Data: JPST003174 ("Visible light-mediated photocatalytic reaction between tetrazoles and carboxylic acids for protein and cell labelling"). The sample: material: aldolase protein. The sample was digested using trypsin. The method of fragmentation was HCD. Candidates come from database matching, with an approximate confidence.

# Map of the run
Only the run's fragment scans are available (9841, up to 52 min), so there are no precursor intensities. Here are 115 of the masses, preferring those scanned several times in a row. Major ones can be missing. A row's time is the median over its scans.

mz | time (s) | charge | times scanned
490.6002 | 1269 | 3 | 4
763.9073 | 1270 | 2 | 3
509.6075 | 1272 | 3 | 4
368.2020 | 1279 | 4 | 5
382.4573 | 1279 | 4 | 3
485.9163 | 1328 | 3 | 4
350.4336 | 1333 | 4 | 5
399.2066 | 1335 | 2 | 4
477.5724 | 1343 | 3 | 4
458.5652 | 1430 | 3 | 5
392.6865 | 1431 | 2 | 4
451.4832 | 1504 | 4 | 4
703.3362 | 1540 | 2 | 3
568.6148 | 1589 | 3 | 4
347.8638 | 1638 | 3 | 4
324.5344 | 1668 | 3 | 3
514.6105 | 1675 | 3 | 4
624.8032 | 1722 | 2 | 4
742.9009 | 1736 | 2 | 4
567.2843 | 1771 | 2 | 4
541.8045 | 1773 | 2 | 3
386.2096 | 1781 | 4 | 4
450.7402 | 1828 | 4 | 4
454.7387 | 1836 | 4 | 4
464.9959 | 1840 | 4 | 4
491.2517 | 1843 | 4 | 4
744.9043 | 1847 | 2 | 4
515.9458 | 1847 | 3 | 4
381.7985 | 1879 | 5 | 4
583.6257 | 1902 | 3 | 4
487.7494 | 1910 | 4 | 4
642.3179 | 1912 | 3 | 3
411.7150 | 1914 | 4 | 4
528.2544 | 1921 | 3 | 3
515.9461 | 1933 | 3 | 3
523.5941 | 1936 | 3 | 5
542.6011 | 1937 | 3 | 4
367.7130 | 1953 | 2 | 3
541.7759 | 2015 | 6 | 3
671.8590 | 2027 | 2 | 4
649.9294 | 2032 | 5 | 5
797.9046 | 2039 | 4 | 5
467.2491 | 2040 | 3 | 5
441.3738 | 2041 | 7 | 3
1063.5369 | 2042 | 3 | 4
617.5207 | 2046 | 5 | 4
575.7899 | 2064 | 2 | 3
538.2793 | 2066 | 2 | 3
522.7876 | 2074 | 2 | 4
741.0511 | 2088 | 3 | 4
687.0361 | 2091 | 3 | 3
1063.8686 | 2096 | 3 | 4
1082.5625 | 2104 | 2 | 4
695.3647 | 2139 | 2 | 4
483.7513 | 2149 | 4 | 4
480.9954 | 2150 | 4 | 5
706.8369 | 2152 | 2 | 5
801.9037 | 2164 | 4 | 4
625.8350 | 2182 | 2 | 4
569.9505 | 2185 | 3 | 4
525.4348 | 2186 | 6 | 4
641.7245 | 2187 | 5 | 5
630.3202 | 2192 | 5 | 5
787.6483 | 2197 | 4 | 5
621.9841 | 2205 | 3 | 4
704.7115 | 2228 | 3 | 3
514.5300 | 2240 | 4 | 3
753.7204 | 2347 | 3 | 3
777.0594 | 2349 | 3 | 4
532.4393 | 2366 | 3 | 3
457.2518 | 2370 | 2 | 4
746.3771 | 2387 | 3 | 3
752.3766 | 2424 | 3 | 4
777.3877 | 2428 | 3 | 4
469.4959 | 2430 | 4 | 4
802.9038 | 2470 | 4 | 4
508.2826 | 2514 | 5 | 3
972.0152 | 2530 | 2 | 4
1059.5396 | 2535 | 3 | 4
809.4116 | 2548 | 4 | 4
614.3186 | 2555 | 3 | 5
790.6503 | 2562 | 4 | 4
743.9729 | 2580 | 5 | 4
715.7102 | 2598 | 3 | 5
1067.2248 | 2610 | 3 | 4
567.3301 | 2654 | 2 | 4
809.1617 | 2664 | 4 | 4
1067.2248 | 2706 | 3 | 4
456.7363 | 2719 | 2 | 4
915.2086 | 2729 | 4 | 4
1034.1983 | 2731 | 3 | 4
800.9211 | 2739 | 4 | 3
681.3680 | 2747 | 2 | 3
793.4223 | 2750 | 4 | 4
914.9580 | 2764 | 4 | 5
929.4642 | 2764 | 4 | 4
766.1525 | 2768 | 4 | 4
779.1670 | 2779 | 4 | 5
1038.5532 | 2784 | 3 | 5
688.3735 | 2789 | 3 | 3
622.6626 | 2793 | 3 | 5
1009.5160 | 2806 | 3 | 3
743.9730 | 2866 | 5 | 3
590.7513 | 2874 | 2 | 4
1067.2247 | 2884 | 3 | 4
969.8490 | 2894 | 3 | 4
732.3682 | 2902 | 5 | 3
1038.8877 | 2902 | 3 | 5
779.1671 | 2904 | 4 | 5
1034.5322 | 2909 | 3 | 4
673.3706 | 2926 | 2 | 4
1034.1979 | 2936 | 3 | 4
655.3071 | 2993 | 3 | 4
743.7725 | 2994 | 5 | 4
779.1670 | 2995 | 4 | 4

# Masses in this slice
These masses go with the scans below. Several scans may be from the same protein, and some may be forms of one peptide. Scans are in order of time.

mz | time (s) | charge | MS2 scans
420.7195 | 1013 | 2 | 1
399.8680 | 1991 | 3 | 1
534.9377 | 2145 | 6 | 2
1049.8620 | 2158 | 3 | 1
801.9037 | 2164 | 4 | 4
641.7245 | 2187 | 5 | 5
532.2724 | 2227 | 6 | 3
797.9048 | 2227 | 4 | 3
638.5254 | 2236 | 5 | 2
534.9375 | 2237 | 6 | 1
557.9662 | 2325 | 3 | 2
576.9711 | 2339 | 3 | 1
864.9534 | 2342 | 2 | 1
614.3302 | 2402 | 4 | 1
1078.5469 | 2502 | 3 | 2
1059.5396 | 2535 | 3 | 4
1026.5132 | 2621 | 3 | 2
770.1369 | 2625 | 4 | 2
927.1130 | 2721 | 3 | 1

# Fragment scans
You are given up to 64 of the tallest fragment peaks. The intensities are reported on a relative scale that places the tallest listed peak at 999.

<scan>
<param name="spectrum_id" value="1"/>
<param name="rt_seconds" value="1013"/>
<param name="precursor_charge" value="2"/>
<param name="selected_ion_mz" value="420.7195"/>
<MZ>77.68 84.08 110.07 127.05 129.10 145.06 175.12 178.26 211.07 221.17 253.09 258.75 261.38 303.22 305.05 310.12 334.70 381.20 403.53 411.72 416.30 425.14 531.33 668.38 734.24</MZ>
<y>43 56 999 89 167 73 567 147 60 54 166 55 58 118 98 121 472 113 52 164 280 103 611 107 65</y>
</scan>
Labelled peaks: y1 +R at 175.12 | y2 +K at 303.22 | y3 +L at 416.30 | y4 +D at 531.33 | y5 +H at 668.38 | y5++ at 334.70 | b3 +GDH at 310.12 | b4 +D at 425.14 | a2 at 145.06 | parent-H2O++ at 411.72 | int(DH) at 253.09 | immonium K-NH3 at 84.08 | immonium H at 110.07
Peptide call: GDHDLKR
Confidence in the match: very high, 99%
Protein: Fructose-bisphosphate aldolase A (ALDOA, P00883)

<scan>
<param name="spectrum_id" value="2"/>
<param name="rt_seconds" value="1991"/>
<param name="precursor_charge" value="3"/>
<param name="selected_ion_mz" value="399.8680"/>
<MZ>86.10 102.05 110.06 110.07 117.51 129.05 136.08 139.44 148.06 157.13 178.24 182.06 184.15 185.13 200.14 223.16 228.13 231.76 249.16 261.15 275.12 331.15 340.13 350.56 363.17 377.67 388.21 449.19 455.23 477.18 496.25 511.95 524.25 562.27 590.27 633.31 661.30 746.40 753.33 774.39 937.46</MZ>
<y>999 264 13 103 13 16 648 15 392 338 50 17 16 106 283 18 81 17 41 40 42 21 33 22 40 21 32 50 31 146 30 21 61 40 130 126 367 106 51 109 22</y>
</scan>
Labelled peaks: y1 +E at 148.06 | y2 +L at 261.15 | b2 +AL at 185.13 | b5 +SDH at 524.25 | b6 +H at 661.30 | b6++ at 331.15 | b7 +I at 774.39 | b8 +Y at 937.46 | a2 at 157.13 | a5 at 496.25 | a6 at 633.31 | a7 at 746.40 | int(HH) at 275.12 | int(SDH) at 340.13 | int(HHI) at 388.21 | int(SDHH) at 477.18 | immonium L/I at 86.10 | immonium E at 102.05 | immonium H at 110.07 | immonium Y at 136.08
Peptide call: ALSDHHIYLE
Confidence in the match: very high, 98%
Protein: Fructose-bisphosphate aldolase A (ALDOA, P00883)

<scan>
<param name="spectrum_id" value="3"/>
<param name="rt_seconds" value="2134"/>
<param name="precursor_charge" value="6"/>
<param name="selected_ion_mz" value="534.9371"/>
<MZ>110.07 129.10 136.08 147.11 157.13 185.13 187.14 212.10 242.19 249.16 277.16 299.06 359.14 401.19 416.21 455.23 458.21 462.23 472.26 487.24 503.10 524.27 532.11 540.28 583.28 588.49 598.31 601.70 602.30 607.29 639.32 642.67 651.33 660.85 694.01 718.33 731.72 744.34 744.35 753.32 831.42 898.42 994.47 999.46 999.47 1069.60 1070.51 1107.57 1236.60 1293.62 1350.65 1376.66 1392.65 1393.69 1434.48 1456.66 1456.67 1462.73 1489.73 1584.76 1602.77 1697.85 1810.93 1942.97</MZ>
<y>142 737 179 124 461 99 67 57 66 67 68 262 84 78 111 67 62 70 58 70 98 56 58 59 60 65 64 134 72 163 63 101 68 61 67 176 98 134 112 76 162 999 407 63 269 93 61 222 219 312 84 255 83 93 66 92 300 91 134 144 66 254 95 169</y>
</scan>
Labelled peaks: y1 +K at 147.11 | y5 at 607.29 | y6 +H at 744.35 | y7++ +G at 401.19 | y8 +P at 898.42 | y9 +T at 999.47 | y13 at 1456.67 | y14 +K at 1584.76 | y15 +L at 1697.85 | y16 +L at 1810.93 | b2 +AL at 185.13 | b6 at 718.33 | b7 +I at 831.42 | b7++ at 416.21 | b8 +Y at 994.47 | b9 +L at 1107.57 | b10 +E at 1236.60 | b11 +G at 1293.62 | y1-H2O at 129.10 | b12-H2O at 1376.66 | b13-H2O at 1489.73 | a2 at 157.13 | parent-CH4SO^6 at 524.27 | parent-NH3^6 at 532.11 | int(PN) at 212.10 | int(LK) at 242.19 | int(IY-CO) at 249.16 | int(IY) at 277.16 | int(PNM[+15.9949]) at 359.14 | int(PNM[+15.9949]V) at 458.21 | immonium H at 110.07 | immonium Y at 136.08
Peptide call: ALSDH[+57.0215]HIYLEGTLLKPNM[+15.9949]VTPGHAC[+57.0215]TQK
Confidence in the match: very low, 25%
Not ruled out: ALSDHH[+57.0215]IYLEGTLLKPNM[+15.9949]VTPGHAC[+57.0215]TQK (very low, 25%); [+57.0215]-ALSDHHIYLEGTLLKPNM[+15.9949]VTPGHAC[+57.0215]TQK (very low, 15%); ALSD[+57.0215]HHIYLEGTLLKPNM[+15.9949]VTPGHAC[+57.0215]TQK (very low, 5%)
Protein: Fructose-bisphosphate aldolase A (ALDOA, P00883), if the peptide is right

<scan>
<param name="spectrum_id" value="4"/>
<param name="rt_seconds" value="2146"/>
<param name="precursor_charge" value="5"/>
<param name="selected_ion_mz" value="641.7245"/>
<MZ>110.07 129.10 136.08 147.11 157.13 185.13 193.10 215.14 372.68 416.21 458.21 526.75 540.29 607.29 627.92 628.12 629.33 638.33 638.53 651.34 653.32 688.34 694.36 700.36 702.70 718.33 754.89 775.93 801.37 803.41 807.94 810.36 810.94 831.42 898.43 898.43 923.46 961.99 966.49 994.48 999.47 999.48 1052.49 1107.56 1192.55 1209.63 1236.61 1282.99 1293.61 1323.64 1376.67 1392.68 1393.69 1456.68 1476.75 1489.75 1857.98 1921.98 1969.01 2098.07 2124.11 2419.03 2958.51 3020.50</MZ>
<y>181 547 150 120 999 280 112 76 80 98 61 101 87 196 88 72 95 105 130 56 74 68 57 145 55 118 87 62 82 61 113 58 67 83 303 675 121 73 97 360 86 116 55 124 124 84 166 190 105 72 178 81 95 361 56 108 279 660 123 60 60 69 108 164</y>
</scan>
Labelled peaks: y1 +K at 147.11 | y5 at 607.29 | y6++ +H at 372.68 | y7 +G at 801.37 | y8 +P at 898.43 | y9 +T at 999.47 | y13 at 1456.68 | y18 at 1969.01 | y19 +E at 2098.07 | y26 at 3020.50 | b2 +AL at 185.13 | b6 at 718.33 | b7 +I at 831.42 | b7++ at 416.21 | b8 +Y at 994.48 | b9 +L at 1107.56 | b10 +E at 1236.61 | y1-H2O at 129.10 | y13-CH4SO at 1392.68 | b12-H2O at 1376.67 | b13-H2O at 1489.75 | a2 at 157.13 | a8 at 966.49 | parent-NH3^5 at 638.33 | int(TL) at 215.14 | int(PNM[+15.9949]V) at 458.21 | immonium H at 110.07 | immonium Y at 136.08 | parent-NH3^5 isotope at 638.53 | y13-CH4SO isotope at 1393.69
Peptide call: ALSDH[+57.0215]HIYLEGTLLKPNM[+15.9949]VTPGHAC[+57.0215]TQK
Confidence in the match: very low, 30%
Not ruled out: ALSDHH[+57.0215]IYLEGTLLKPNM[+15.9949]VTPGHAC[+57.0215]TQK (very low, 30%); ALSD[+57.0215]HHIYLEGTLLKPNM[+15.9949]VTPGHAC[+57.0215]TQK (very low, 10%)
Protein: Fructose-bisphosphate aldolase A (ALDOA, P00883), if the peptide is right

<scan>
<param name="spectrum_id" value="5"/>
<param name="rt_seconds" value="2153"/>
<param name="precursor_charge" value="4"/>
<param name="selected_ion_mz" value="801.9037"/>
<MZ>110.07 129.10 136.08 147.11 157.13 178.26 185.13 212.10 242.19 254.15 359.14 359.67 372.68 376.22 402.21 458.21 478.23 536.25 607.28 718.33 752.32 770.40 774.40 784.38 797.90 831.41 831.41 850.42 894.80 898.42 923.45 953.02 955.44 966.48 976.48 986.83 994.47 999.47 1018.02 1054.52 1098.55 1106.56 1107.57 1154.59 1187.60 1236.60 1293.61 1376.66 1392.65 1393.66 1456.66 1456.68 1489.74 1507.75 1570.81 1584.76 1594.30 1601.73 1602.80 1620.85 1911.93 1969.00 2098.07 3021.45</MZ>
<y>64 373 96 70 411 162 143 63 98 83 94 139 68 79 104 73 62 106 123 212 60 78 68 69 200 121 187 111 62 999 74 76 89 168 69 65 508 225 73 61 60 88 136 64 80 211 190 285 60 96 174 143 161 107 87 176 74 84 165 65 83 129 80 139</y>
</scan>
Labelled peaks: y1 +K at 147.11 | y3 +TQ at 376.22 | y4 +C[+57.0215] at 536.25 | y5 +A at 607.28 | y6++ +H at 372.68 | y8 +PG at 898.42 | y9 +T at 999.47 | y10 +V at 1098.55 | y13 +PNM[+15.9949] at 1456.66 | y14 +K at 1584.76 | y18 at 1969.00 | y21++ +YLE at 1187.60 | b2 +AL at 185.13 | b6 at 718.33 | b6++ at 359.67 | b7 +I at 831.41 | b8 +Y at 994.47 | b9 +L at 1107.57 | b10 +E at 1236.60 | b11 +G at 1293.61 | b13 +TL at 1507.75 | b14 +L at 1620.85 | y1-H2O at 129.10 | y14-NH3++ at 784.38 | b3-H2O at 254.15 | b12-H2O at 1376.66 | b13-H2O at 1489.74 | a2 at 157.13 | a8 at 966.48 | parent++ at 1602.80 | int(PN) at 212.10 | int(LK) at 242.19 | int(PNM[+15.9949]) at 359.14 | int(PNM[+15.9949]V) at 458.21 | immonium H at 110.07 | immonium Y at 136.08
Peptide call: ALSDH[+57.0215]HIYLEGTLLKPNM[+15.9949]VTPGHAC[+57.0215]TQK
Confidence in the match: very low, 30%
Not ruled out: ALSDHH[+57.0215]IYLEGTLLKPNM[+15.9949]VTPGHAC[+57.0215]TQK (very low, 30%); ALSD[+57.0215]HHIYLEGTLLKPNM[+15.9949]VTPGHAC[+57.0215]TQK (very low, 10%)
Protein: Fructose-bisphosphate aldolase A (ALDOA, P00883), if the peptide is right

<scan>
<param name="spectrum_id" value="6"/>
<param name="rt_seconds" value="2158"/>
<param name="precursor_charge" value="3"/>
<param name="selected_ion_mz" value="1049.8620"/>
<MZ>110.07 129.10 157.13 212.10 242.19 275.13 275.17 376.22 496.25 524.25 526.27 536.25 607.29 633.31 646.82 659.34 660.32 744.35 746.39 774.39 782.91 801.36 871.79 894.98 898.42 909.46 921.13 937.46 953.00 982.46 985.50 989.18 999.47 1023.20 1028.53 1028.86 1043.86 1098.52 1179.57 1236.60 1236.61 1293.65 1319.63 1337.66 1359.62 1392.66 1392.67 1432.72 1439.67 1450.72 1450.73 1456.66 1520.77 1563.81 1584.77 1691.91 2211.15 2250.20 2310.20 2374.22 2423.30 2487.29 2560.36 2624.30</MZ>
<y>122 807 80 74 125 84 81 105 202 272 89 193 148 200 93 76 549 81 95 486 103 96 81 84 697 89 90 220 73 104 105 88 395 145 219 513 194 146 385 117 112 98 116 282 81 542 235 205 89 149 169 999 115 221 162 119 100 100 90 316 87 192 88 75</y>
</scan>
Against scan 2, the neutral mass is about 1949.98 Da heavier. Recurring here: that scan's b5, b7 and b8. Moved by the same mass: scan 2's y2 to 2211.15 (y20 here).
Labelled peaks: y2 +QK at 275.17 | y3 +T at 376.22 | y4 +C[+57.0215] at 536.25 | y5 +A at 607.29 | y6 +H at 744.35 | y7 +G at 801.36 | y8 +P at 898.42 | y9 +T at 999.47 | y10 +V at 1098.52 | y12 +NM[+15.9949] at 1359.62 | y13 +P at 1456.66 | y14 +K at 1584.77 | y20 at 2211.15 | y21 +Y at 2374.22 | y22 +I at 2487.29 | y23 +H at 2624.30 | b5 at 524.25 | b7 +HI at 774.39 | b8 +Y at 937.46 | b10 +LE at 1179.57 | b11 +G at 1236.60 | b12 +T at 1337.66 | b13 +L at 1450.73 | b14 +L at 1563.81 | b15 +K at 1691.91 | b16++ +P at 894.98 | y1-H2O at 129.10 | y13-CH4SO at 1392.66 | y14-CH4SO at 1520.77 | y21-CH4SO at 2310.20 | b12-H2O at 1319.63 | b12-H2O++ at 660.32 | b13-H2O at 1432.72 | a2 at 157.13 | a5 at 496.25 | a7 at 746.39 | a8 at 909.46 | parent-CH4SO+++ at 1028.53 | parent-H2O+++ at 1043.86 | int(PN) at 212.10 | int(LK) at 242.19 | int(HH) at 275.13 | immonium H at 110.07 | parent-CH4SO+++ isotope at 1028.86
Peptide call: ALSDHHIYLEGTLLKPNM[+15.9949]VTPGHAC[+57.0215]TQK
Confidence in the match: very high, 99%
Protein: Fructose-bisphosphate aldolase A (ALDOA, P00883)

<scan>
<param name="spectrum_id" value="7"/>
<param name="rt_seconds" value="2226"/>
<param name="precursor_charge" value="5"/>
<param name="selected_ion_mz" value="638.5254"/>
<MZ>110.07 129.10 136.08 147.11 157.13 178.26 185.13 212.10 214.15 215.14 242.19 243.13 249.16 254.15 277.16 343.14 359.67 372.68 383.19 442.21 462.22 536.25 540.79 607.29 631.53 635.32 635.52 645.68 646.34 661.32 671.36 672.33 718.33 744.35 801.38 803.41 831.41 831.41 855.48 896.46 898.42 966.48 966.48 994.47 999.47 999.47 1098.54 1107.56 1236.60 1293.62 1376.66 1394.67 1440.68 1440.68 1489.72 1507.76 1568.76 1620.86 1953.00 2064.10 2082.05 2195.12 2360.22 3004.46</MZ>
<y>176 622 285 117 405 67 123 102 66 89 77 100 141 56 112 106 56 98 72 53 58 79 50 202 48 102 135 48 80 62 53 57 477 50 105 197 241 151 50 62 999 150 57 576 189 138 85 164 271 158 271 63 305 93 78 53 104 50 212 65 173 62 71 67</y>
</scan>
Labelled peaks: y1 +K at 147.11 | y4 +C[+57.0215]TQ at 536.25 | y5 +A at 607.29 | y6 +H at 744.35 | y6++ at 372.68 | y7 +G at 801.38 | y8 +P at 898.42 | y9 +T at 999.47 | y10 +V at 1098.54 | y13 +PNM at 1440.68 | y14 +K at 1568.76 | y18 at 1953.00 | y19 +E at 2082.05 | y20 +L at 2195.12 | y26 at 3004.46 | b2 +AL at 185.13 | b6 at 718.33 | b6++ at 359.67 | b7 +I at 831.41 | b8 +Y at 994.47 | b9 +L at 1107.56 | b10 +E at 1236.60 | b11 +G at 1293.62 | b12 +T at 1394.67 | b13 +L at 1507.76 | b14 +L at 1620.86 | y1-H2O at 129.10 | b3-H2O at 254.15 | b12-H2O at 1376.66 | a2 at 157.13 | a7 at 803.41 | a8 at 966.48 | int(PN) at 212.10 | int(TL) at 215.14 | int(LK) at 242.19 | int(LE) at 243.13 | int(IY-CO) at 249.16 | int(IY) at 277.16 | int(PNM) at 343.14 | int(PNMV) at 442.21 | immonium H at 110.07 | immonium Y at 136.08
Peptide call: ALSDH[+57.0215]HIYLEGTLLKPNMVTPGHAC[+57.0215]TQK
Confidence in the match: very low, 30%
Not ruled out: ALSDHH[+57.0215]IYLEGTLLKPNMVTPGHAC[+57.0215]TQK (very low, 30%); ALSD[+57.0215]HHIYLEGTLLKPNMVTPGHAC[+57.0215]TQK (very low, 10%)
Protein: Fructose-bisphosphate aldolase A (ALDOA, P00883), if the peptide is right

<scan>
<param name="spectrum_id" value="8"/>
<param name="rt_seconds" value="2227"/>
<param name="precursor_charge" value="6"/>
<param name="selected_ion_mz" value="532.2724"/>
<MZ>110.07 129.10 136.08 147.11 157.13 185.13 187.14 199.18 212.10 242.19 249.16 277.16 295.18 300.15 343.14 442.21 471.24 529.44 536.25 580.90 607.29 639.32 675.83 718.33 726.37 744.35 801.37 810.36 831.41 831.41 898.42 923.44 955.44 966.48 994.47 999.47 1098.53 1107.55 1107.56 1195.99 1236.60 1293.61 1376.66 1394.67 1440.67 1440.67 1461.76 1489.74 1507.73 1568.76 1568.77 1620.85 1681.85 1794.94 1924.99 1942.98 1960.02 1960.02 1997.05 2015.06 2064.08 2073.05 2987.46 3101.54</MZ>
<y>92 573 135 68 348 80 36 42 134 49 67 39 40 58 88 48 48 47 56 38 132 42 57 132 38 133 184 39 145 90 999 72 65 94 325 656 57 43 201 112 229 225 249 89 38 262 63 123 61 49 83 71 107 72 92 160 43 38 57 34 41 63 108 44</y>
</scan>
Labelled peaks: y1 +K at 147.11 | y4 +C[+57.0215]TQ at 536.25 | y5 +A at 607.29 | y6 +H at 744.35 | y7 +G at 801.37 | y8 +P at 898.42 | y8+++ at 300.15 | y9 +T at 999.47 | y10 +V at 1098.53 | y13 +PNM at 1440.67 | y14 +K at 1568.77 | y15 +L at 1681.85 | y16 +L at 1794.94 | b2 +AL at 185.13 | b6 at 718.33 | b7 +I at 831.41 | b8 +Y at 994.47 | b9 +L at 1107.56 | b10 +E at 1236.60 | b11 +G at 1293.61 | b12 +T at 1394.67 | b14 +LL at 1620.85 | b17 +KPN at 1960.02 | y1-H2O at 129.10 | y26-NH3 at 2987.46 | b12-H2O at 1376.66 | b13-H2O at 1489.74 | b17-NH3 at 1942.98 | b18-H2O at 2073.05 | a2 at 157.13 | a8 at 966.48 | parent-NH3^6 at 529.44 | int(PN) at 212.10 | int(LK) at 242.19 | int(IY-CO) at 249.16 | int(IY) at 277.16 | int(PNM) at 343.14 | int(KPNM) at 471.24 | immonium H at 110.07 | immonium Y at 136.08
Peptide call: ALSDH[+57.0215]HIYLEGTLLKPNMVTPGHAC[+57.0215]TQK
Confidence in the match: very low, 25%
Not ruled out: ALSDHH[+57.0215]IYLEGTLLKPNMVTPGHAC[+57.0215]TQK (very low, 25%); [+57.0215]-ALSDHHIYLEGTLLKPNMVTPGHAC[+57.0215]TQK (very low, 20%); ALSD[+57.0215]HHIYLEGTLLKPNMVTPGHAC[+57.0215]TQK (very low, 5%)
Protein: Fructose-bisphosphate aldolase A (ALDOA, P00883), if the peptide is right

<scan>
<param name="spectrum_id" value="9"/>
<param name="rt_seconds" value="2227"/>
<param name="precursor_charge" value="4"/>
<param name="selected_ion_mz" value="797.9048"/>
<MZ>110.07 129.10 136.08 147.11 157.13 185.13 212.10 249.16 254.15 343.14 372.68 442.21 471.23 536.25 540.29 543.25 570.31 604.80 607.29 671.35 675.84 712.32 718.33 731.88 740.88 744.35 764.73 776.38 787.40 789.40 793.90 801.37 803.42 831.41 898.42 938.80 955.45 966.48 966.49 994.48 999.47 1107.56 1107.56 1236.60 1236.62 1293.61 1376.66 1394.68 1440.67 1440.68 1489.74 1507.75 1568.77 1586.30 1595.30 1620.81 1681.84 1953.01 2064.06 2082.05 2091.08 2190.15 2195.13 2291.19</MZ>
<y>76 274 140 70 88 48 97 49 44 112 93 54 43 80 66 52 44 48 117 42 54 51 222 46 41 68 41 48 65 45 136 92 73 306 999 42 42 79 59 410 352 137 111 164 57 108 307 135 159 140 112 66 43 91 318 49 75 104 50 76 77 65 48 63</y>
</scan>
Labelled peaks: y1 +K at 147.11 | y4 +C[+57.0215]TQ at 536.25 | y5 +A at 607.29 | y6 +H at 744.35 | y6++ at 372.68 | y7 +G at 801.37 | y8 +P at 898.42 | y9 +T at 999.47 | y13 at 1440.67 | y14 +K at 1568.77 | y15 +L at 1681.84 | y18 +GTL at 1953.01 | y19 +E at 2082.05 | y20 +L at 2195.13 | b2 +AL at 185.13 | b6 at 718.33 | b7 +I at 831.41 | b8 +Y at 994.48 | b9 +L at 1107.56 | b10 +E at 1236.60 | b11 +G at 1293.61 | b12 +T at 1394.68 | b13 +L at 1507.75 | b18 at 2091.08 | b19 +V at 2190.15 | b20 +T at 2291.19 | y1-H2O at 129.10 | y13-NH3++ at 712.32 | y14-NH3++ at 776.38 | b3-H2O at 254.15 | b12-H2O at 1376.66 | b13-H2O at 1489.74 | a2 at 157.13 | a7 at 803.42 | a8 at 966.48 | int(PN) at 212.10 | int(PNM) at 343.14 | int(PNMV) at 442.21 | immonium H at 110.07 | immonium Y at 136.08
Peptide call: ALSDH[+57.0215]HIYLEGTLLKPNMVTPGHAC[+57.0215]TQK
Confidence in the match: very low, 30%
Not ruled out: ALSDHH[+57.0215]IYLEGTLLKPNMVTPGHAC[+57.0215]TQK (very low, 30%); ALSD[+57.0215]HHIYLEGTLLKPNMVTPGHAC[+57.0215]TQK (very low, 10%); [+57.0215]-ALSDHHIYLEGTLLKPNMVTPGHAC[+57.0215]TQK (very low, 5%)
Protein: Fructose-bisphosphate aldolase A (ALDOA, P00883), if the peptide is right

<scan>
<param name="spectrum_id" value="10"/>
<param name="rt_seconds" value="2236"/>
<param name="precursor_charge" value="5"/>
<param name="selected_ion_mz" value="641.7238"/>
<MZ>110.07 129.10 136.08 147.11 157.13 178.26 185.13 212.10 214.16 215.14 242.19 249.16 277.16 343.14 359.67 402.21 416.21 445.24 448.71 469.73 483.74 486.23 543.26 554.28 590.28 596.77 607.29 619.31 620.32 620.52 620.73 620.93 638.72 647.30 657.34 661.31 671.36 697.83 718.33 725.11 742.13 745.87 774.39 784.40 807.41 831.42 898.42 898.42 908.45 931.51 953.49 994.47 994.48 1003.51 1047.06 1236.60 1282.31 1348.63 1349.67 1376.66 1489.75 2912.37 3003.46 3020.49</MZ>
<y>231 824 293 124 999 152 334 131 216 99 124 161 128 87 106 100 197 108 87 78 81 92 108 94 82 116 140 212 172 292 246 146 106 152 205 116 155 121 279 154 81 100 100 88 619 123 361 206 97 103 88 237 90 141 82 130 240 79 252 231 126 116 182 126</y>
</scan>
Labelled peaks: y1 +K at 147.11 | y5 at 607.29 | y8 +PGH at 898.42 | y13+++ at 486.23 | y26 at 3020.49 | b2 +AL at 185.13 | b6 at 718.33 | b6++ at 359.67 | b7 +I at 831.42 | b7++ at 416.21 | b8 +Y at 994.47 | b9++ +L at 554.28 | b10 +E at 1236.60 | b12++ +GT at 697.83 | y1-H2O at 129.10 | y26-NH3 at 3003.46 | b12-H2O at 1376.66 | b13-H2O at 1489.75 | a2 at 157.13 | immonium H at 110.07 | immonium Y at 136.08
Peptide call: ALSDH[+57.0215]HIYLEGTLLKPNM[+15.9949]VTPGHAC[+57.0215]TQK
Confidence in the match: very low, 15%
Not ruled out: ALSDHH[+57.0215]IYLEGTLLKPNM[+15.9949]VTPGHAC[+57.0215]TQK (very low, 15%); ALSD[+57.0215]HHIYLEGTLLKPNM[+15.9949]VTPGHAC[+57.0215]TQK (very low, 5%)
Protein: Fructose-bisphosphate aldolase A (ALDOA, P00883), if the peptide is right

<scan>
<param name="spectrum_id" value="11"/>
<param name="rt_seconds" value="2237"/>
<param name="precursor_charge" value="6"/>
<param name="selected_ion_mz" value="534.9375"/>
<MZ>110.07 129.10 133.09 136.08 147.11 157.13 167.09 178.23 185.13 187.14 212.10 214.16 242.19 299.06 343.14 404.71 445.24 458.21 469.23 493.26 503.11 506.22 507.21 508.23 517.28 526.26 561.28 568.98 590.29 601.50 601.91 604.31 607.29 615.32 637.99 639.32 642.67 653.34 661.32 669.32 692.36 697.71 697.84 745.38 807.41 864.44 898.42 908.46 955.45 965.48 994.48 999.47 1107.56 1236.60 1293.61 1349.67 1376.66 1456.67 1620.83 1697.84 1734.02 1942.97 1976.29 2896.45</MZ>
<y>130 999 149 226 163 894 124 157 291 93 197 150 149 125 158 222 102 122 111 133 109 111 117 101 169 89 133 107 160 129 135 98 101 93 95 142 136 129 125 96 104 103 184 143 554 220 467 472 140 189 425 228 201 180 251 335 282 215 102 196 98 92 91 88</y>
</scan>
Labelled peaks: y1 +K at 147.11 | y5 at 607.29 | y8 +PGH at 898.42 | y9 +T at 999.47 | y13 at 1456.67 | y15 +LK at 1697.84 | y16+++ +L at 604.31 | y17+++ +T at 637.99 | b2 +AL at 185.13 | b8 at 994.48 | b9 +L at 1107.56 | b10 +E at 1236.60 | b11 +G at 1293.61 | b12++ +T at 697.84 | b14 +LL at 1620.83 | y1-H2O at 129.10 | b12-H2O at 1376.66 | b13-H2O++ at 745.38 | b17-NH3 at 1942.97 | a2 at 157.13 | int(PNM[+15.9949]V) at 458.21 | immonium H at 110.07 | immonium Y at 136.08
Peptide call: ALSDHH[+57.0215]IYLEGTLLKPNM[+15.9949]VTPGHAC[+57.0215]TQK
Confidence in the match: very low, 20%
Not ruled out: ALSDH[+57.0215]HIYLEGTLLKPNM[+15.9949]VTPGHAC[+57.0215]TQK (very low, 15%)
Protein: Fructose-bisphosphate aldolase A (ALDOA, P00883), if the peptide is right

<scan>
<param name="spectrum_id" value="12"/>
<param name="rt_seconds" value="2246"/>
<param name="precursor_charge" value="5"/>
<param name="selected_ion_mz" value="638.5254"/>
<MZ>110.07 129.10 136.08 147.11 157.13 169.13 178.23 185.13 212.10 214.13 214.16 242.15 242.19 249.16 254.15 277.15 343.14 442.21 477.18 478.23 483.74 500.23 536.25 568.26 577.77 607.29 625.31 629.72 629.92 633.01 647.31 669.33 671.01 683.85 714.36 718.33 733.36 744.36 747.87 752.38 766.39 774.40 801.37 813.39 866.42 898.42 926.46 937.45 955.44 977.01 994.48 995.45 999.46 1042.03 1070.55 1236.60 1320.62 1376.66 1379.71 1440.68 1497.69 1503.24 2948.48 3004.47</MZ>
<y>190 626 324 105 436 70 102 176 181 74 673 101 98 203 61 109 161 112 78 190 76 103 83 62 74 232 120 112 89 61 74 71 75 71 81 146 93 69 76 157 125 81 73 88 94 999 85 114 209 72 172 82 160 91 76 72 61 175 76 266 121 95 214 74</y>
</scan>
Labelled peaks: y1 +K at 147.11 | y4 +C[+57.0215]TQ at 536.25 | y5 +A at 607.29 | y7 +GH at 801.37 | y8 +P at 898.42 | y9 +T at 999.46 | y9++ at 500.23 | y13 at 1440.68 | y18++ at 977.01 | y26 at 3004.47 | b2 +AL at 185.13 | b6 at 718.33 | b8 +IY at 994.48 | b10 +LE at 1236.60 | b11++ +G at 647.31 | y1-H2O at 129.10 | b3-H2O at 254.15 | b7-H2O at 813.39 | b12-H2O at 1376.66 | a2 at 157.13 | int(PN) at 212.10 | int(LK) at 242.19 | int(IY-CO) at 249.16 | int(IY) at 277.15 | int(PNM) at 343.14 | int(PNMV) at 442.21 | immonium H at 110.07 | immonium Y at 136.08
Peptide call: ALSDH[+57.0215]HIYLEGTLLKPNMVTPGHAC[+57.0215]TQK
Confidence in the match: very low, 15%
Not ruled out: ALSDHH[+57.0215]IYLEGTLLKPNMVTPGHAC[+57.0215]TQK (very low, 15%); ALSD[+57.0215]HHIYLEGTLLKPNMVTPGHAC[+57.0215]TQK (very low, 5%)
Protein: Fructose-bisphosphate aldolase A (ALDOA, P00883), if the peptide is right

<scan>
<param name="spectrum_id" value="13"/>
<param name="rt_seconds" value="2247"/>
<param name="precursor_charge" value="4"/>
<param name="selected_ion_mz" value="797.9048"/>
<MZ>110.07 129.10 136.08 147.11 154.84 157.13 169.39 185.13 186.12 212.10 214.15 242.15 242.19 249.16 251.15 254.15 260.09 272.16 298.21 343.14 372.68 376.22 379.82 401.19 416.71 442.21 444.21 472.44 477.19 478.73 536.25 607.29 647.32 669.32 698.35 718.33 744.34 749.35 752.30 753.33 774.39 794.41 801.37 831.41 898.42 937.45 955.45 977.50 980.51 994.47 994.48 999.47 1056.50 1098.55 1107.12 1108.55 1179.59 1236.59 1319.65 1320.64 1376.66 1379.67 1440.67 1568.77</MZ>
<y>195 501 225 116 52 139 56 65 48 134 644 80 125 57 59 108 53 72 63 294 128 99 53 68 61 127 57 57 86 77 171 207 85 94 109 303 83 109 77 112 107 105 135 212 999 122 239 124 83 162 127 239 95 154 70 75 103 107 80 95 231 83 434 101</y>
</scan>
Labelled peaks: y1 +K at 147.11 | y3 +TQ at 376.22 | y4 +C[+57.0215] at 536.25 | y5 +A at 607.29 | y6 +H at 744.34 | y6++ at 372.68 | y7 +G at 801.37 | y7++ at 401.19 | y8 +P at 898.42 | y9 +T at 999.47 | y10 +V at 1098.55 | y13 +PNM at 1440.67 | y14 +K at 1568.77 | y21++ at 1179.59 | b2 +AL at 185.13 | b3 +S at 272.16 | b6 +DH[+57.0215]H at 718.33 | b7 +I at 831.41 | b8 +Y at 994.48 | b10 +LE at 1236.59 | b11++ +G at 647.32 | b17++ at 980.51 | y1-H2O at 129.10 | b3-H2O at 254.15 | b12-H2O at 1376.66 | a2 at 157.13 | int(PN) at 212.10 | int(LK) at 242.19 | int(HI) at 251.15 | int(PNM) at 343.14 | int(PNMV) at 442.21 | immonium H at 110.07 | immonium Y at 136.08
Peptide call: ALSDH[+57.0215]HIYLEGTLLKPNMVTPGHAC[+57.0215]TQK
Confidence in the match: very low, 25%
Not ruled out: ALSDHH[+57.0215]IYLEGTLLKPNMVTPGHAC[+57.0215]TQK (very low, 25%); [+57.0215]-ALSDHHIYLEGTLLKPNMVTPGHAC[+57.0215]TQK (very low, 15%); ALSD[+57.0215]HHIYLEGTLLKPNMVTPGHAC[+57.0215]TQK (very low, 10%)
Protein: Fructose-bisphosphate aldolase A (ALDOA, P00883), if the peptide is right

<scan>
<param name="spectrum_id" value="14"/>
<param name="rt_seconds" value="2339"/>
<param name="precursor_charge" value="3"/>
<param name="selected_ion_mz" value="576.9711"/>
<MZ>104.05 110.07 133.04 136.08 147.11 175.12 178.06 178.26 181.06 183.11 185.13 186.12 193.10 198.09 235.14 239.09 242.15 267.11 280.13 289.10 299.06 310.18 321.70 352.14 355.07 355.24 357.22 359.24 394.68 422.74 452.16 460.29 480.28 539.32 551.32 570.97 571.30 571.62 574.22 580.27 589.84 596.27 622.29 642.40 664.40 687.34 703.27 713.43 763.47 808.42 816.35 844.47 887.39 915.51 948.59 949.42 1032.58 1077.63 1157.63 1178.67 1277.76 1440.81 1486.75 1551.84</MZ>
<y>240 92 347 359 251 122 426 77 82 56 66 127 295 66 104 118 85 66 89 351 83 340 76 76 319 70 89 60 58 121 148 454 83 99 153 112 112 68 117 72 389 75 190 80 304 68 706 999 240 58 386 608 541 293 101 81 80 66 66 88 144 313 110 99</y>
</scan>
Labelled peaks: y1 +K at 147.11 | y2 +Y at 310.18 | y4 +AV at 480.28 | y5 +A at 551.32 | y6 +L at 664.40 | y7 +V at 763.47 | y8 +K[+57.0215] at 948.59 | y9 +E at 1077.63 | y9++ at 539.32 | y10 +T at 1178.67 | y10++ at 589.84 | y11 +V at 1277.76 | y12 +Y at 1440.81 | b2 +C[+57.0215]Q at 289.10 | b3 +Y at 452.16 | y13-NH3 at 1551.84 | b7-NH3 at 949.42 | a1 at 133.04 | parent-H2O+++ at 570.97 | parent-NH3+++ at 571.30 | int(AAV) at 242.15 | int(VLAA) at 355.24 | immonium Y at 136.08
Peptide call: C[+57.0215]QYVTEK[+57.0215]VLAAVYK
Confidence in the match: moderate, 80%
Not ruled out: C[+57.0215]QYVTE[+57.0215]KVLAAVYK (very low, 5%)
Protein: Fructose-bisphosphate aldolase A (ALDOA, P00883) (or a close relative)

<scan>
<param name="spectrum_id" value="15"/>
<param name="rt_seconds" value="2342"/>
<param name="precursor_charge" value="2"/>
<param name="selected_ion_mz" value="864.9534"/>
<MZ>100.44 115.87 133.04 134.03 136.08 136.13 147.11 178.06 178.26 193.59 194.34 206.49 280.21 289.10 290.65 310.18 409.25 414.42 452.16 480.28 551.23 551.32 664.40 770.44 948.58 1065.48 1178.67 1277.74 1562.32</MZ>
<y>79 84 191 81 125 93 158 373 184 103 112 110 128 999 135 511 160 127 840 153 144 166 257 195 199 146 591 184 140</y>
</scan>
Labelled peaks: y1 +K at 147.11 | y2 +Y at 310.18 | y3 +V at 409.25 | y4 +A at 480.28 | y5 +A at 551.32 | y6 +L at 664.40 | y8 +K[+57.0215]V at 948.58 | y10 +TE at 1178.67 | y11 +V at 1277.74 | b2 +C[+57.0215]Q at 289.10 | b3 +Y at 452.16 | b4 +V at 551.23 | a1 at 133.04 | immonium Y at 136.08
Peptide call: C[+57.0215]QYVTEK[+57.0215]VLAAVYK
Confidence in the match: moderate, 70%
Protein: Fructose-bisphosphate aldolase A (ALDOA, P00883) (or a close relative), if the peptide is right

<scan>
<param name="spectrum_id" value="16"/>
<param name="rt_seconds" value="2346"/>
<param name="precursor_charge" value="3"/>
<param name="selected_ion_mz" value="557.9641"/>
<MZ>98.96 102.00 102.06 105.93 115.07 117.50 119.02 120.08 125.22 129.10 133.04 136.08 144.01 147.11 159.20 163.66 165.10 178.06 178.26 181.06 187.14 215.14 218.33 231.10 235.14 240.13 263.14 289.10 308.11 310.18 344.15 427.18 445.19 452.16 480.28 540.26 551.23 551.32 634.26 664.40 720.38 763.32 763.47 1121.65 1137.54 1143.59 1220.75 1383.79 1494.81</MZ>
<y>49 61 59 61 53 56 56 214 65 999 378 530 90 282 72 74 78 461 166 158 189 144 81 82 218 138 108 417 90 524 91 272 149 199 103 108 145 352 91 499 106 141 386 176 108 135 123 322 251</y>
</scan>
Labelled peaks: y1 +K at 147.11 | y2 +Y at 310.18 | y4 +AV at 480.28 | y5 +A at 551.32 | y6 +L at 664.40 | y7 +V at 763.47 | y10 +TEK at 1121.65 | y11 +V at 1220.75 | y12 +Y at 1383.79 | b2 +C[+57.0215]Q at 289.10 | b3 +Y at 452.16 | b4 +V at 551.23 | y1-H2O at 129.10 | y13-NH3 at 1494.81 | b5-H2O at 634.26 | b6-H2O at 763.32 | a1 at 133.04 | int(TE) at 231.10 | immonium E at 102.06 | immonium Y at 136.08
Peptide call: C[+57.0215]QYVTEKVLAAVYK
Confidence in the match: very high, 99%
Protein: Fructose-bisphosphate aldolase A (ALDOA, P00883) (or a close relative)

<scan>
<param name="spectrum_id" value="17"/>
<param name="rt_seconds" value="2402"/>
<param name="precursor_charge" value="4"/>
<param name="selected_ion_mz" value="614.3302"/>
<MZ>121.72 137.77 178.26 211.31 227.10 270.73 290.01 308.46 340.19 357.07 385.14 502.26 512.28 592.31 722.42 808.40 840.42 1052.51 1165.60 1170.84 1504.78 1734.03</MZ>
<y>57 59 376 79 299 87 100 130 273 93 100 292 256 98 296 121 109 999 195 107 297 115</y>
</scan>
Labelled peaks: y7 at 840.42 | y9 +PD at 1052.51 | y10 +L at 1165.60 | y13 +PEI at 1504.78 | y13+++ at 502.26 | b5 at 512.28 | b7 +PI at 722.42 | y14-H2O++ at 808.40 | b6-NH3 at 592.31 | int(EP) at 227.10 | int(PEI) at 340.19
Peptide call: QNGIVPIVEPEILPDGDHDLKR
Confidence in the match: high, 90%
Protein: Fructose-bisphosphate aldolase A (ALDOA, P00883)

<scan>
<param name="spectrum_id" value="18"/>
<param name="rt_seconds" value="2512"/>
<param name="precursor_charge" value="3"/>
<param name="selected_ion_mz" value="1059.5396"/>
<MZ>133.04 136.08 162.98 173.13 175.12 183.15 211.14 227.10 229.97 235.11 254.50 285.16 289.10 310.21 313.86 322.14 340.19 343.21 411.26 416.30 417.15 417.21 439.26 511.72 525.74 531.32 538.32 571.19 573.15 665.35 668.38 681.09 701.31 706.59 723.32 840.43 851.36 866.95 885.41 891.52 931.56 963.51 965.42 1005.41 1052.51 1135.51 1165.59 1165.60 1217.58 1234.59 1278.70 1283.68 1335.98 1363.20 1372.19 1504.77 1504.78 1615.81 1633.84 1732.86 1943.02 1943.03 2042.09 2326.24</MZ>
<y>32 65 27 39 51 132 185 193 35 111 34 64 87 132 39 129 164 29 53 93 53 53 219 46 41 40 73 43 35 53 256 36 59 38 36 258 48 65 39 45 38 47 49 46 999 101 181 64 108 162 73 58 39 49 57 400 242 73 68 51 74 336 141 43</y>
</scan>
Against scan 17, this peptide measures about 722.31 Da heavier. Shared peaks include that scan's y7, y9, y10 and y13. Moved by the same mass: scan 17's b5 to 1234.59 (b11 here).
Labelled peaks: y1 +R at 175.12 | y3 +LK at 416.30 | y4 +D at 531.32 | y5 +H at 668.38 | y7 +GD at 840.43 | y9 +PD at 1052.51 | y10 +L at 1165.59 | y13 +PEI at 1504.77 | y15++ +VE at 866.95 | y17 +PI at 1943.03 | y18 +V at 2042.09 | y21 +NGI at 2326.24 | b2 +YA at 235.11 | b3 +S at 322.14 | b6 +IC[+57.0215]Q at 723.32 | b7 +Q at 851.36 | b8 +N at 965.42 | b11 +GIV at 1234.59 | y14-H2O at 1615.81 | y17-NH3++ at 963.51 | b4-H2O at 417.21 | b9-NH3 at 1005.41 | int(PI-CO) at 183.15 | int(PI) at 211.14 | int(EP) at 227.10 | int(NGI) at 285.16 | int(C[+57.0215]Q) at 289.10 | int(IVP) at 310.21 | int(PEI) at 340.19 | int(C[+57.0215]QQ) at 417.15 | int(PIVE) at 439.26 | int(PIVEPE) at 665.35 | immonium C(cam) at 133.04 | immonium Y at 136.08
Peptide call: YASIC[+57.0215]QQNGIVPIVEPEILPDGDHDLKR
Confidence in the match: very high, 99%
Protein: Fructose-bisphosphate aldolase A (ALDOA, P00883)

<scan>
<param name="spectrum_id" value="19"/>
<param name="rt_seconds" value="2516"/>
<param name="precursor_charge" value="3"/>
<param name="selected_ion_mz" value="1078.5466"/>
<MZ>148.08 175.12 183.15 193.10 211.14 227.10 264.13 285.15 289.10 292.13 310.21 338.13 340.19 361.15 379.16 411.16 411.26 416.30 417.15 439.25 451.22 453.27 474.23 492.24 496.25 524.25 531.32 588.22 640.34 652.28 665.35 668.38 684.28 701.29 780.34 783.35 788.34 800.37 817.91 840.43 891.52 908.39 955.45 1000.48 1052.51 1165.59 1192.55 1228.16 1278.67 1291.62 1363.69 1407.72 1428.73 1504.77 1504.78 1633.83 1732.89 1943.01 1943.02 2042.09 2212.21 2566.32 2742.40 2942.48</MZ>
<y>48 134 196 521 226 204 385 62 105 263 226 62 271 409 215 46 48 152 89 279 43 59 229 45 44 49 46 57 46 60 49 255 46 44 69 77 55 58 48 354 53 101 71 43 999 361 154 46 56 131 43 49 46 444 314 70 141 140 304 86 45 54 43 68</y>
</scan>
Compared with scan 18, this peptide measures about 57.02 Da heavier. The peaks in common include scan 18's y4, y5, y7, y9, y10, y13, y17 and y18. Shifted by that mass: that scan's b2 to 292.13, b3 to 379.16, b6 to 780.34, b7 to 908.39, b11 to 1291.62.
Labelled peaks: y1 +R at 175.12 | y3 +LK at 416.30 | y4 +D at 531.32 | y5 +H at 668.38 | y7 +GD at 840.43 | y8 +D at 955.45 | y9 +P at 1052.51 | y10 +L at 1165.59 | y11 +I at 1278.67 | y12 +E at 1407.72 | y13 +P at 1504.78 | y14 +E at 1633.83 | y15 +V at 1732.89 | y17 +PI at 1943.02 | y18 +V at 2042.09 | y20 +GI at 2212.21 | y24 at 2742.40 | y26 +SI at 2942.48 | b2 +[+57.0215]-YA at 292.13 | b3 +S at 379.16 | b4 +I at 492.24 | b5 +C[+57.0215] at 652.28 | b6 +Q at 780.34 | b7 +Q at 908.39 | b10 +NGI at 1192.55 | b11 +V at 1291.62 | b3-H2O at 361.15 | b4-H2O at 474.23 | a1 at 193.10 | a2 at 264.13 | int(PI-CO) at 183.15 | int(PI) at 211.14 | int(EP) at 227.10 | int(NGI) at 285.15 | int(C[+57.0215]Q) at 289.10 | int(IVP) at 310.21 | int(PEI) at 340.19 | int(C[+57.0215]QQ) at 417.15 | int(PIVE) at 439.25 | int(PEIL) at 453.27 | int(PIVEPE) at 665.35
Peptide call: [+57.0215]-YASIC[+57.0215]QQNGIVPIVEPEILPDGDHDLKR
Confidence in the match: moderate, 75%
Protein: Fructose-bisphosphate aldolase A (ALDOA, P00883), if the peptide is right

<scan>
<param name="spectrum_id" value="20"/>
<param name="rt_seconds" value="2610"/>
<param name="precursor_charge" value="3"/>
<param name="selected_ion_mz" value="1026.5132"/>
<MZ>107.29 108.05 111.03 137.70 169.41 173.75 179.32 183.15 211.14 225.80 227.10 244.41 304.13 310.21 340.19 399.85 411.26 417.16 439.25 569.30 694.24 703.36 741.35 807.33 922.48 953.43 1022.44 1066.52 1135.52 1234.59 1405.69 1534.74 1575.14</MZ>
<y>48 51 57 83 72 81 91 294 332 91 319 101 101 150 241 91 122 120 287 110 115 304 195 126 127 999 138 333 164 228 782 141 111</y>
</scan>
Labelled peaks: y4 at 569.30 | y6 +GD at 741.35 | y8 +PD at 953.43 | y9 +L at 1066.52 | y12 +PEI at 1405.69 | y12++ at 703.36 | y13 +E at 1534.74 | y16++ +PIV at 922.48 | b9 at 1022.44 | b10 +I at 1135.52 | b11 +V at 1234.59 | b3-H2O at 304.13 | int(PI-CO) at 183.15 | int(PI) at 211.14 | int(EP) at 227.10 | int(IVP) at 310.21 | int(PEI) at 340.19 | int(PIVE) at 439.25 | int(PDGDH[+57.0215]D) at 694.24
Peptide call: YASIC[+57.0215]QQNGIVPIVEPEILPDGDH[+57.0215]DLK
Confidence in the match: very low, 30%
Not ruled out: YASIC[+57.0215]QQNGIVPIVEPEILPDGDHD[+57.0215]LK (very low, 10%)
Protein: Fructose-bisphosphate aldolase A (ALDOA, P00883), if the peptide is right

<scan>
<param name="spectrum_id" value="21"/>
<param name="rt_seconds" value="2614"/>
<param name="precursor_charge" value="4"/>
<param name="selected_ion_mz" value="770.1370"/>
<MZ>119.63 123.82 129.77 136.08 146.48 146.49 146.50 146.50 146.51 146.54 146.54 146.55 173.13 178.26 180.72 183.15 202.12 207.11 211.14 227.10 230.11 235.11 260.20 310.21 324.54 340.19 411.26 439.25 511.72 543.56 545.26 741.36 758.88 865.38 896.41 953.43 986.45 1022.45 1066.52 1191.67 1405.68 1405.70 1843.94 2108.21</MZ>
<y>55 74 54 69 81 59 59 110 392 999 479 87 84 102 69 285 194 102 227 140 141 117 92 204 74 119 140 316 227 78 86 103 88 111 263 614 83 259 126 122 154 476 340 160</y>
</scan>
Labelled peaks: y2 +LK at 260.20 | y8 at 953.43 | y9 +L at 1066.52 | y12 +PEI at 1405.70 | y16 at 1843.94 | b2 +YA at 235.11 | a2 at 207.11 | int(IVP) at 310.21 | int(PEI) at 340.19 | int(PIVE) at 439.25 | immonium Y at 136.08
Peptide call: YASIC[+57.0215]QQNGIVPIVEPEILPDGDH[+57.0215]DLK
Confidence in the match: very low, 25%
Not ruled out: YASIC[+57.0215]QQNGIVPIVEPEILPDGD[+57.0215]HDLK (very low, 5%); YASIC[+57.0215]QQNGIVPIVEPEILPDGDHD[+57.0215]LK (very low, 5%)
Protein: Fructose-bisphosphate aldolase A (ALDOA, P00883), if the peptide is right

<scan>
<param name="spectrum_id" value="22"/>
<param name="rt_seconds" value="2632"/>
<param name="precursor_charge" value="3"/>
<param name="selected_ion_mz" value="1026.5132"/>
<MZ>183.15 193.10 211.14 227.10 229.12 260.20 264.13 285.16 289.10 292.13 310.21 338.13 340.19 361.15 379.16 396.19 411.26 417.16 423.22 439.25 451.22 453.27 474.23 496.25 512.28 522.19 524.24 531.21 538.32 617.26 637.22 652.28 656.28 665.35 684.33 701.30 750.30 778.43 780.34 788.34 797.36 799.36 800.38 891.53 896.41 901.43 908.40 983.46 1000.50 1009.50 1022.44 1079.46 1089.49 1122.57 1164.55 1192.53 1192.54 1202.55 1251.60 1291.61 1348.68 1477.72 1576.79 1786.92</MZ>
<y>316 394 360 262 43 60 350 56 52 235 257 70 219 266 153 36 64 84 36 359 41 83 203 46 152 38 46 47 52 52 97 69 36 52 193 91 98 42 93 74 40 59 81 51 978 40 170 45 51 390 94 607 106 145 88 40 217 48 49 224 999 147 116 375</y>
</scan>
Labelled peaks: y2 +LK at 260.20 | y4 +HD at 512.28 | y6 +GD at 684.33 | y7 +D at 799.36 | y8 +P at 896.41 | y9 +L at 1009.50 | y10 +I at 1122.57 | y12 +PE at 1348.68 | y13 +E at 1477.72 | y14 +V at 1576.79 | y16 +PI at 1786.92 | b2 +[+57.0215]-YA at 292.13 | b3 +S at 379.16 | b5 +IC[+57.0215] at 652.28 | b6 +Q at 780.34 | b7 +Q at 908.40 | b8 +N at 1022.44 | b9 +G at 1079.46 | b10 +I at 1192.54 | b11 +V at 1291.61 | b3-H2O at 361.15 | b4-H2O at 474.23 | a1 at 193.10 | a2 at 264.13 | a10 at 1164.55 | int(PI-CO) at 183.15 | int(PI) at 211.14 | int(EP) at 227.10 | int(VE) at 229.12 | int(NGI) at 285.16 | int(C[+57.0215]Q) at 289.10 | int(IVP) at 310.21 | int(PEI) at 340.19 | int(C[+57.0215]QQ) at 417.16 | int(PIVE) at 439.25 | int(PEIL) at 453.27 | int(PDGDH) at 522.19 | int(PDGDHD) at 637.22 | int(PIVEPE) at 665.35
Peptide call: [+57.0215]-YASIC[+57.0215]QQNGIVPIVEPEILPDGDHDLK
Confidence in the match: moderate, 75%
Protein: Fructose-bisphosphate aldolase A (ALDOA, P00883), if the peptide is right

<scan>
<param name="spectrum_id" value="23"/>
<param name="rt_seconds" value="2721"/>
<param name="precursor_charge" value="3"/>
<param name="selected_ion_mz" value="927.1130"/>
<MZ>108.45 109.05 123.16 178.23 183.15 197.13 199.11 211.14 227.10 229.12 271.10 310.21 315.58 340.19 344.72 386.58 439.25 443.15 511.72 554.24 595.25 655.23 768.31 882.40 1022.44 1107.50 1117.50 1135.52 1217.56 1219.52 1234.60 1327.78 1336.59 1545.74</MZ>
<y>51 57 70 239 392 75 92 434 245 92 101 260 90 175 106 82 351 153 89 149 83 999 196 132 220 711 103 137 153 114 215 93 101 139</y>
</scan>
Against scan 18, this peptide measures about 397.28 Da lighter. Shared peaks include that scan's b11. Shifted by that mass: scan 18's y5 to 271.10 (y2 here), y7 to 443.15 (y4 here), y9 to 655.23 (y6 here), y10 to 768.31 (y7 here), y13 to 1107.50 (y10 here).
Labelled peaks: y2 +HD at 271.10 | y4 +GD at 443.15 | y6 +PD at 655.23 | y7 +L at 768.31 | y10 +PEI at 1107.50 | y10++ at 554.24 | y14 at 1545.74 | b5 at 595.25 | b9 at 1022.44 | b10 +I at 1135.52 | b11 +V at 1234.60 | b10-H2O at 1117.50 | b11-NH3 at 1217.56 | int(PI-CO) at 183.15 | int(VP) at 197.13 | int(EP-CO) at 199.11 | int(PI) at 211.14 | int(EP) at 227.10 | int(VE) at 229.12 | int(IVP) at 310.21 | int(PEI) at 340.19 | int(PIVE) at 439.25
Peptide call: YASIC[+57.0215]QQNGIVPIVEPEILPDGDHD
Confidence in the match: high, 90%
Protein: Fructose-bisphosphate aldolase A (ALDOA, P00883)

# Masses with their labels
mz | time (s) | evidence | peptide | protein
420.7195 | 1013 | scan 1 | GDHDLKR | ALDOA
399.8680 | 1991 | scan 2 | ALSDHHIYLE | ALDOA
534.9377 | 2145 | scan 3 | ALSDH[+57.0215]HIYLEGTLLKPNM[+15.9949]VTPGHAC[+57.0215]TQK (only a guess) | ALDOA, if the peptide is right
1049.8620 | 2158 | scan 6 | ALSDHHIYLEGTLLKPNM[+15.9949]VTPGHAC[+57.0215]TQK | ALDOA
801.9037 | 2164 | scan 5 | ALSDH[+57.0215]HIYLEGTLLKPNM[+15.9949]VTPGHAC[+57.0215]TQK (only a guess) | ALDOA, if the peptide is right
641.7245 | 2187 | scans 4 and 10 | ALSDH[+57.0215]HIYLEGTLLKPNM[+15.9949]VTPGHAC[+57.0215]TQK (only a guess) | ALDOA, if the peptide is right
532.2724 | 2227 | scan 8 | ALSDH[+57.0215]HIYLEGTLLKPNMVTPGHAC[+57.0215]TQK (only a guess) | ALDOA, if the peptide is right
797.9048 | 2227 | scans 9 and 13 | ALSDH[+57.0215]HIYLEGTLLKPNMVTPGHAC[+57.0215]TQK (only a guess) | ALDOA, if the peptide is right
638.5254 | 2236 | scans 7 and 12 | ALSDH[+57.0215]HIYLEGTLLKPNMVTPGHAC[+57.0215]TQK (only a guess) | ALDOA, if the peptide is right
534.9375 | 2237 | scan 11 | ALSDHH[+57.0215]IYLEGTLLKPNM[+15.9949]VTPGHAC[+57.0215]TQK (only a guess) | ALDOA, if the peptide is right
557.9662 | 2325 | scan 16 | C[+57.0215]QYVTEKVLAAVYK | ALDOA (or a close relative)
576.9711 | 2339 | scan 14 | C[+57.0215]QYVTEK[+57.0215]VLAAVYK (site uncertain) | ALDOA (or a close relative)
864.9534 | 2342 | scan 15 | C[+57.0215]QYVTEK[+57.0215]VLAAVYK (uncertain) | ALDOA (or a close relative), if the peptide is right
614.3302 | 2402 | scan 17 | QNGIVPIVEPEILPDGDHDLKR | ALDOA
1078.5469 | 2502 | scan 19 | [+57.0215]-YASIC[+57.0215]QQNGIVPIVEPEILPDGDHDLKR (uncertain) | ALDOA, if the peptide is right
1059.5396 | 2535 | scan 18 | YASIC[+57.0215]QQNGIVPIVEPEILPDGDHDLKR | ALDOA
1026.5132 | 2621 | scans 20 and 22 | [+57.0215]-YASIC[+57.0215]QQNGIVPIVEPEILPDGDHDLK (uncertain) | ALDOA, if the peptide is right
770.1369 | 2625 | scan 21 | YASIC[+57.0215]QQNGIVPIVEPEILPDGDH[+57.0215]DLK (only a guess) | ALDOA, if the peptide is right
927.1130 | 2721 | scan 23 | YASIC[+57.0215]QQNGIVPIVEPEILPDGDHD | ALDOA

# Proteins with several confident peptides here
- Scans 1, 2, 6, 14, 16, 17, 18 and 23: 7 peptides of Fructose-bisphosphate aldolase A (ALDOA, P00883). These scans cover residues 174-243 of its 364 residues. 1 of the peptides could also come from a close relative. Scans 3, 4, 5, 7, 8, 9, 10, 11, 12, 13, 15, 19, 20, 21 and 22 may belong here too.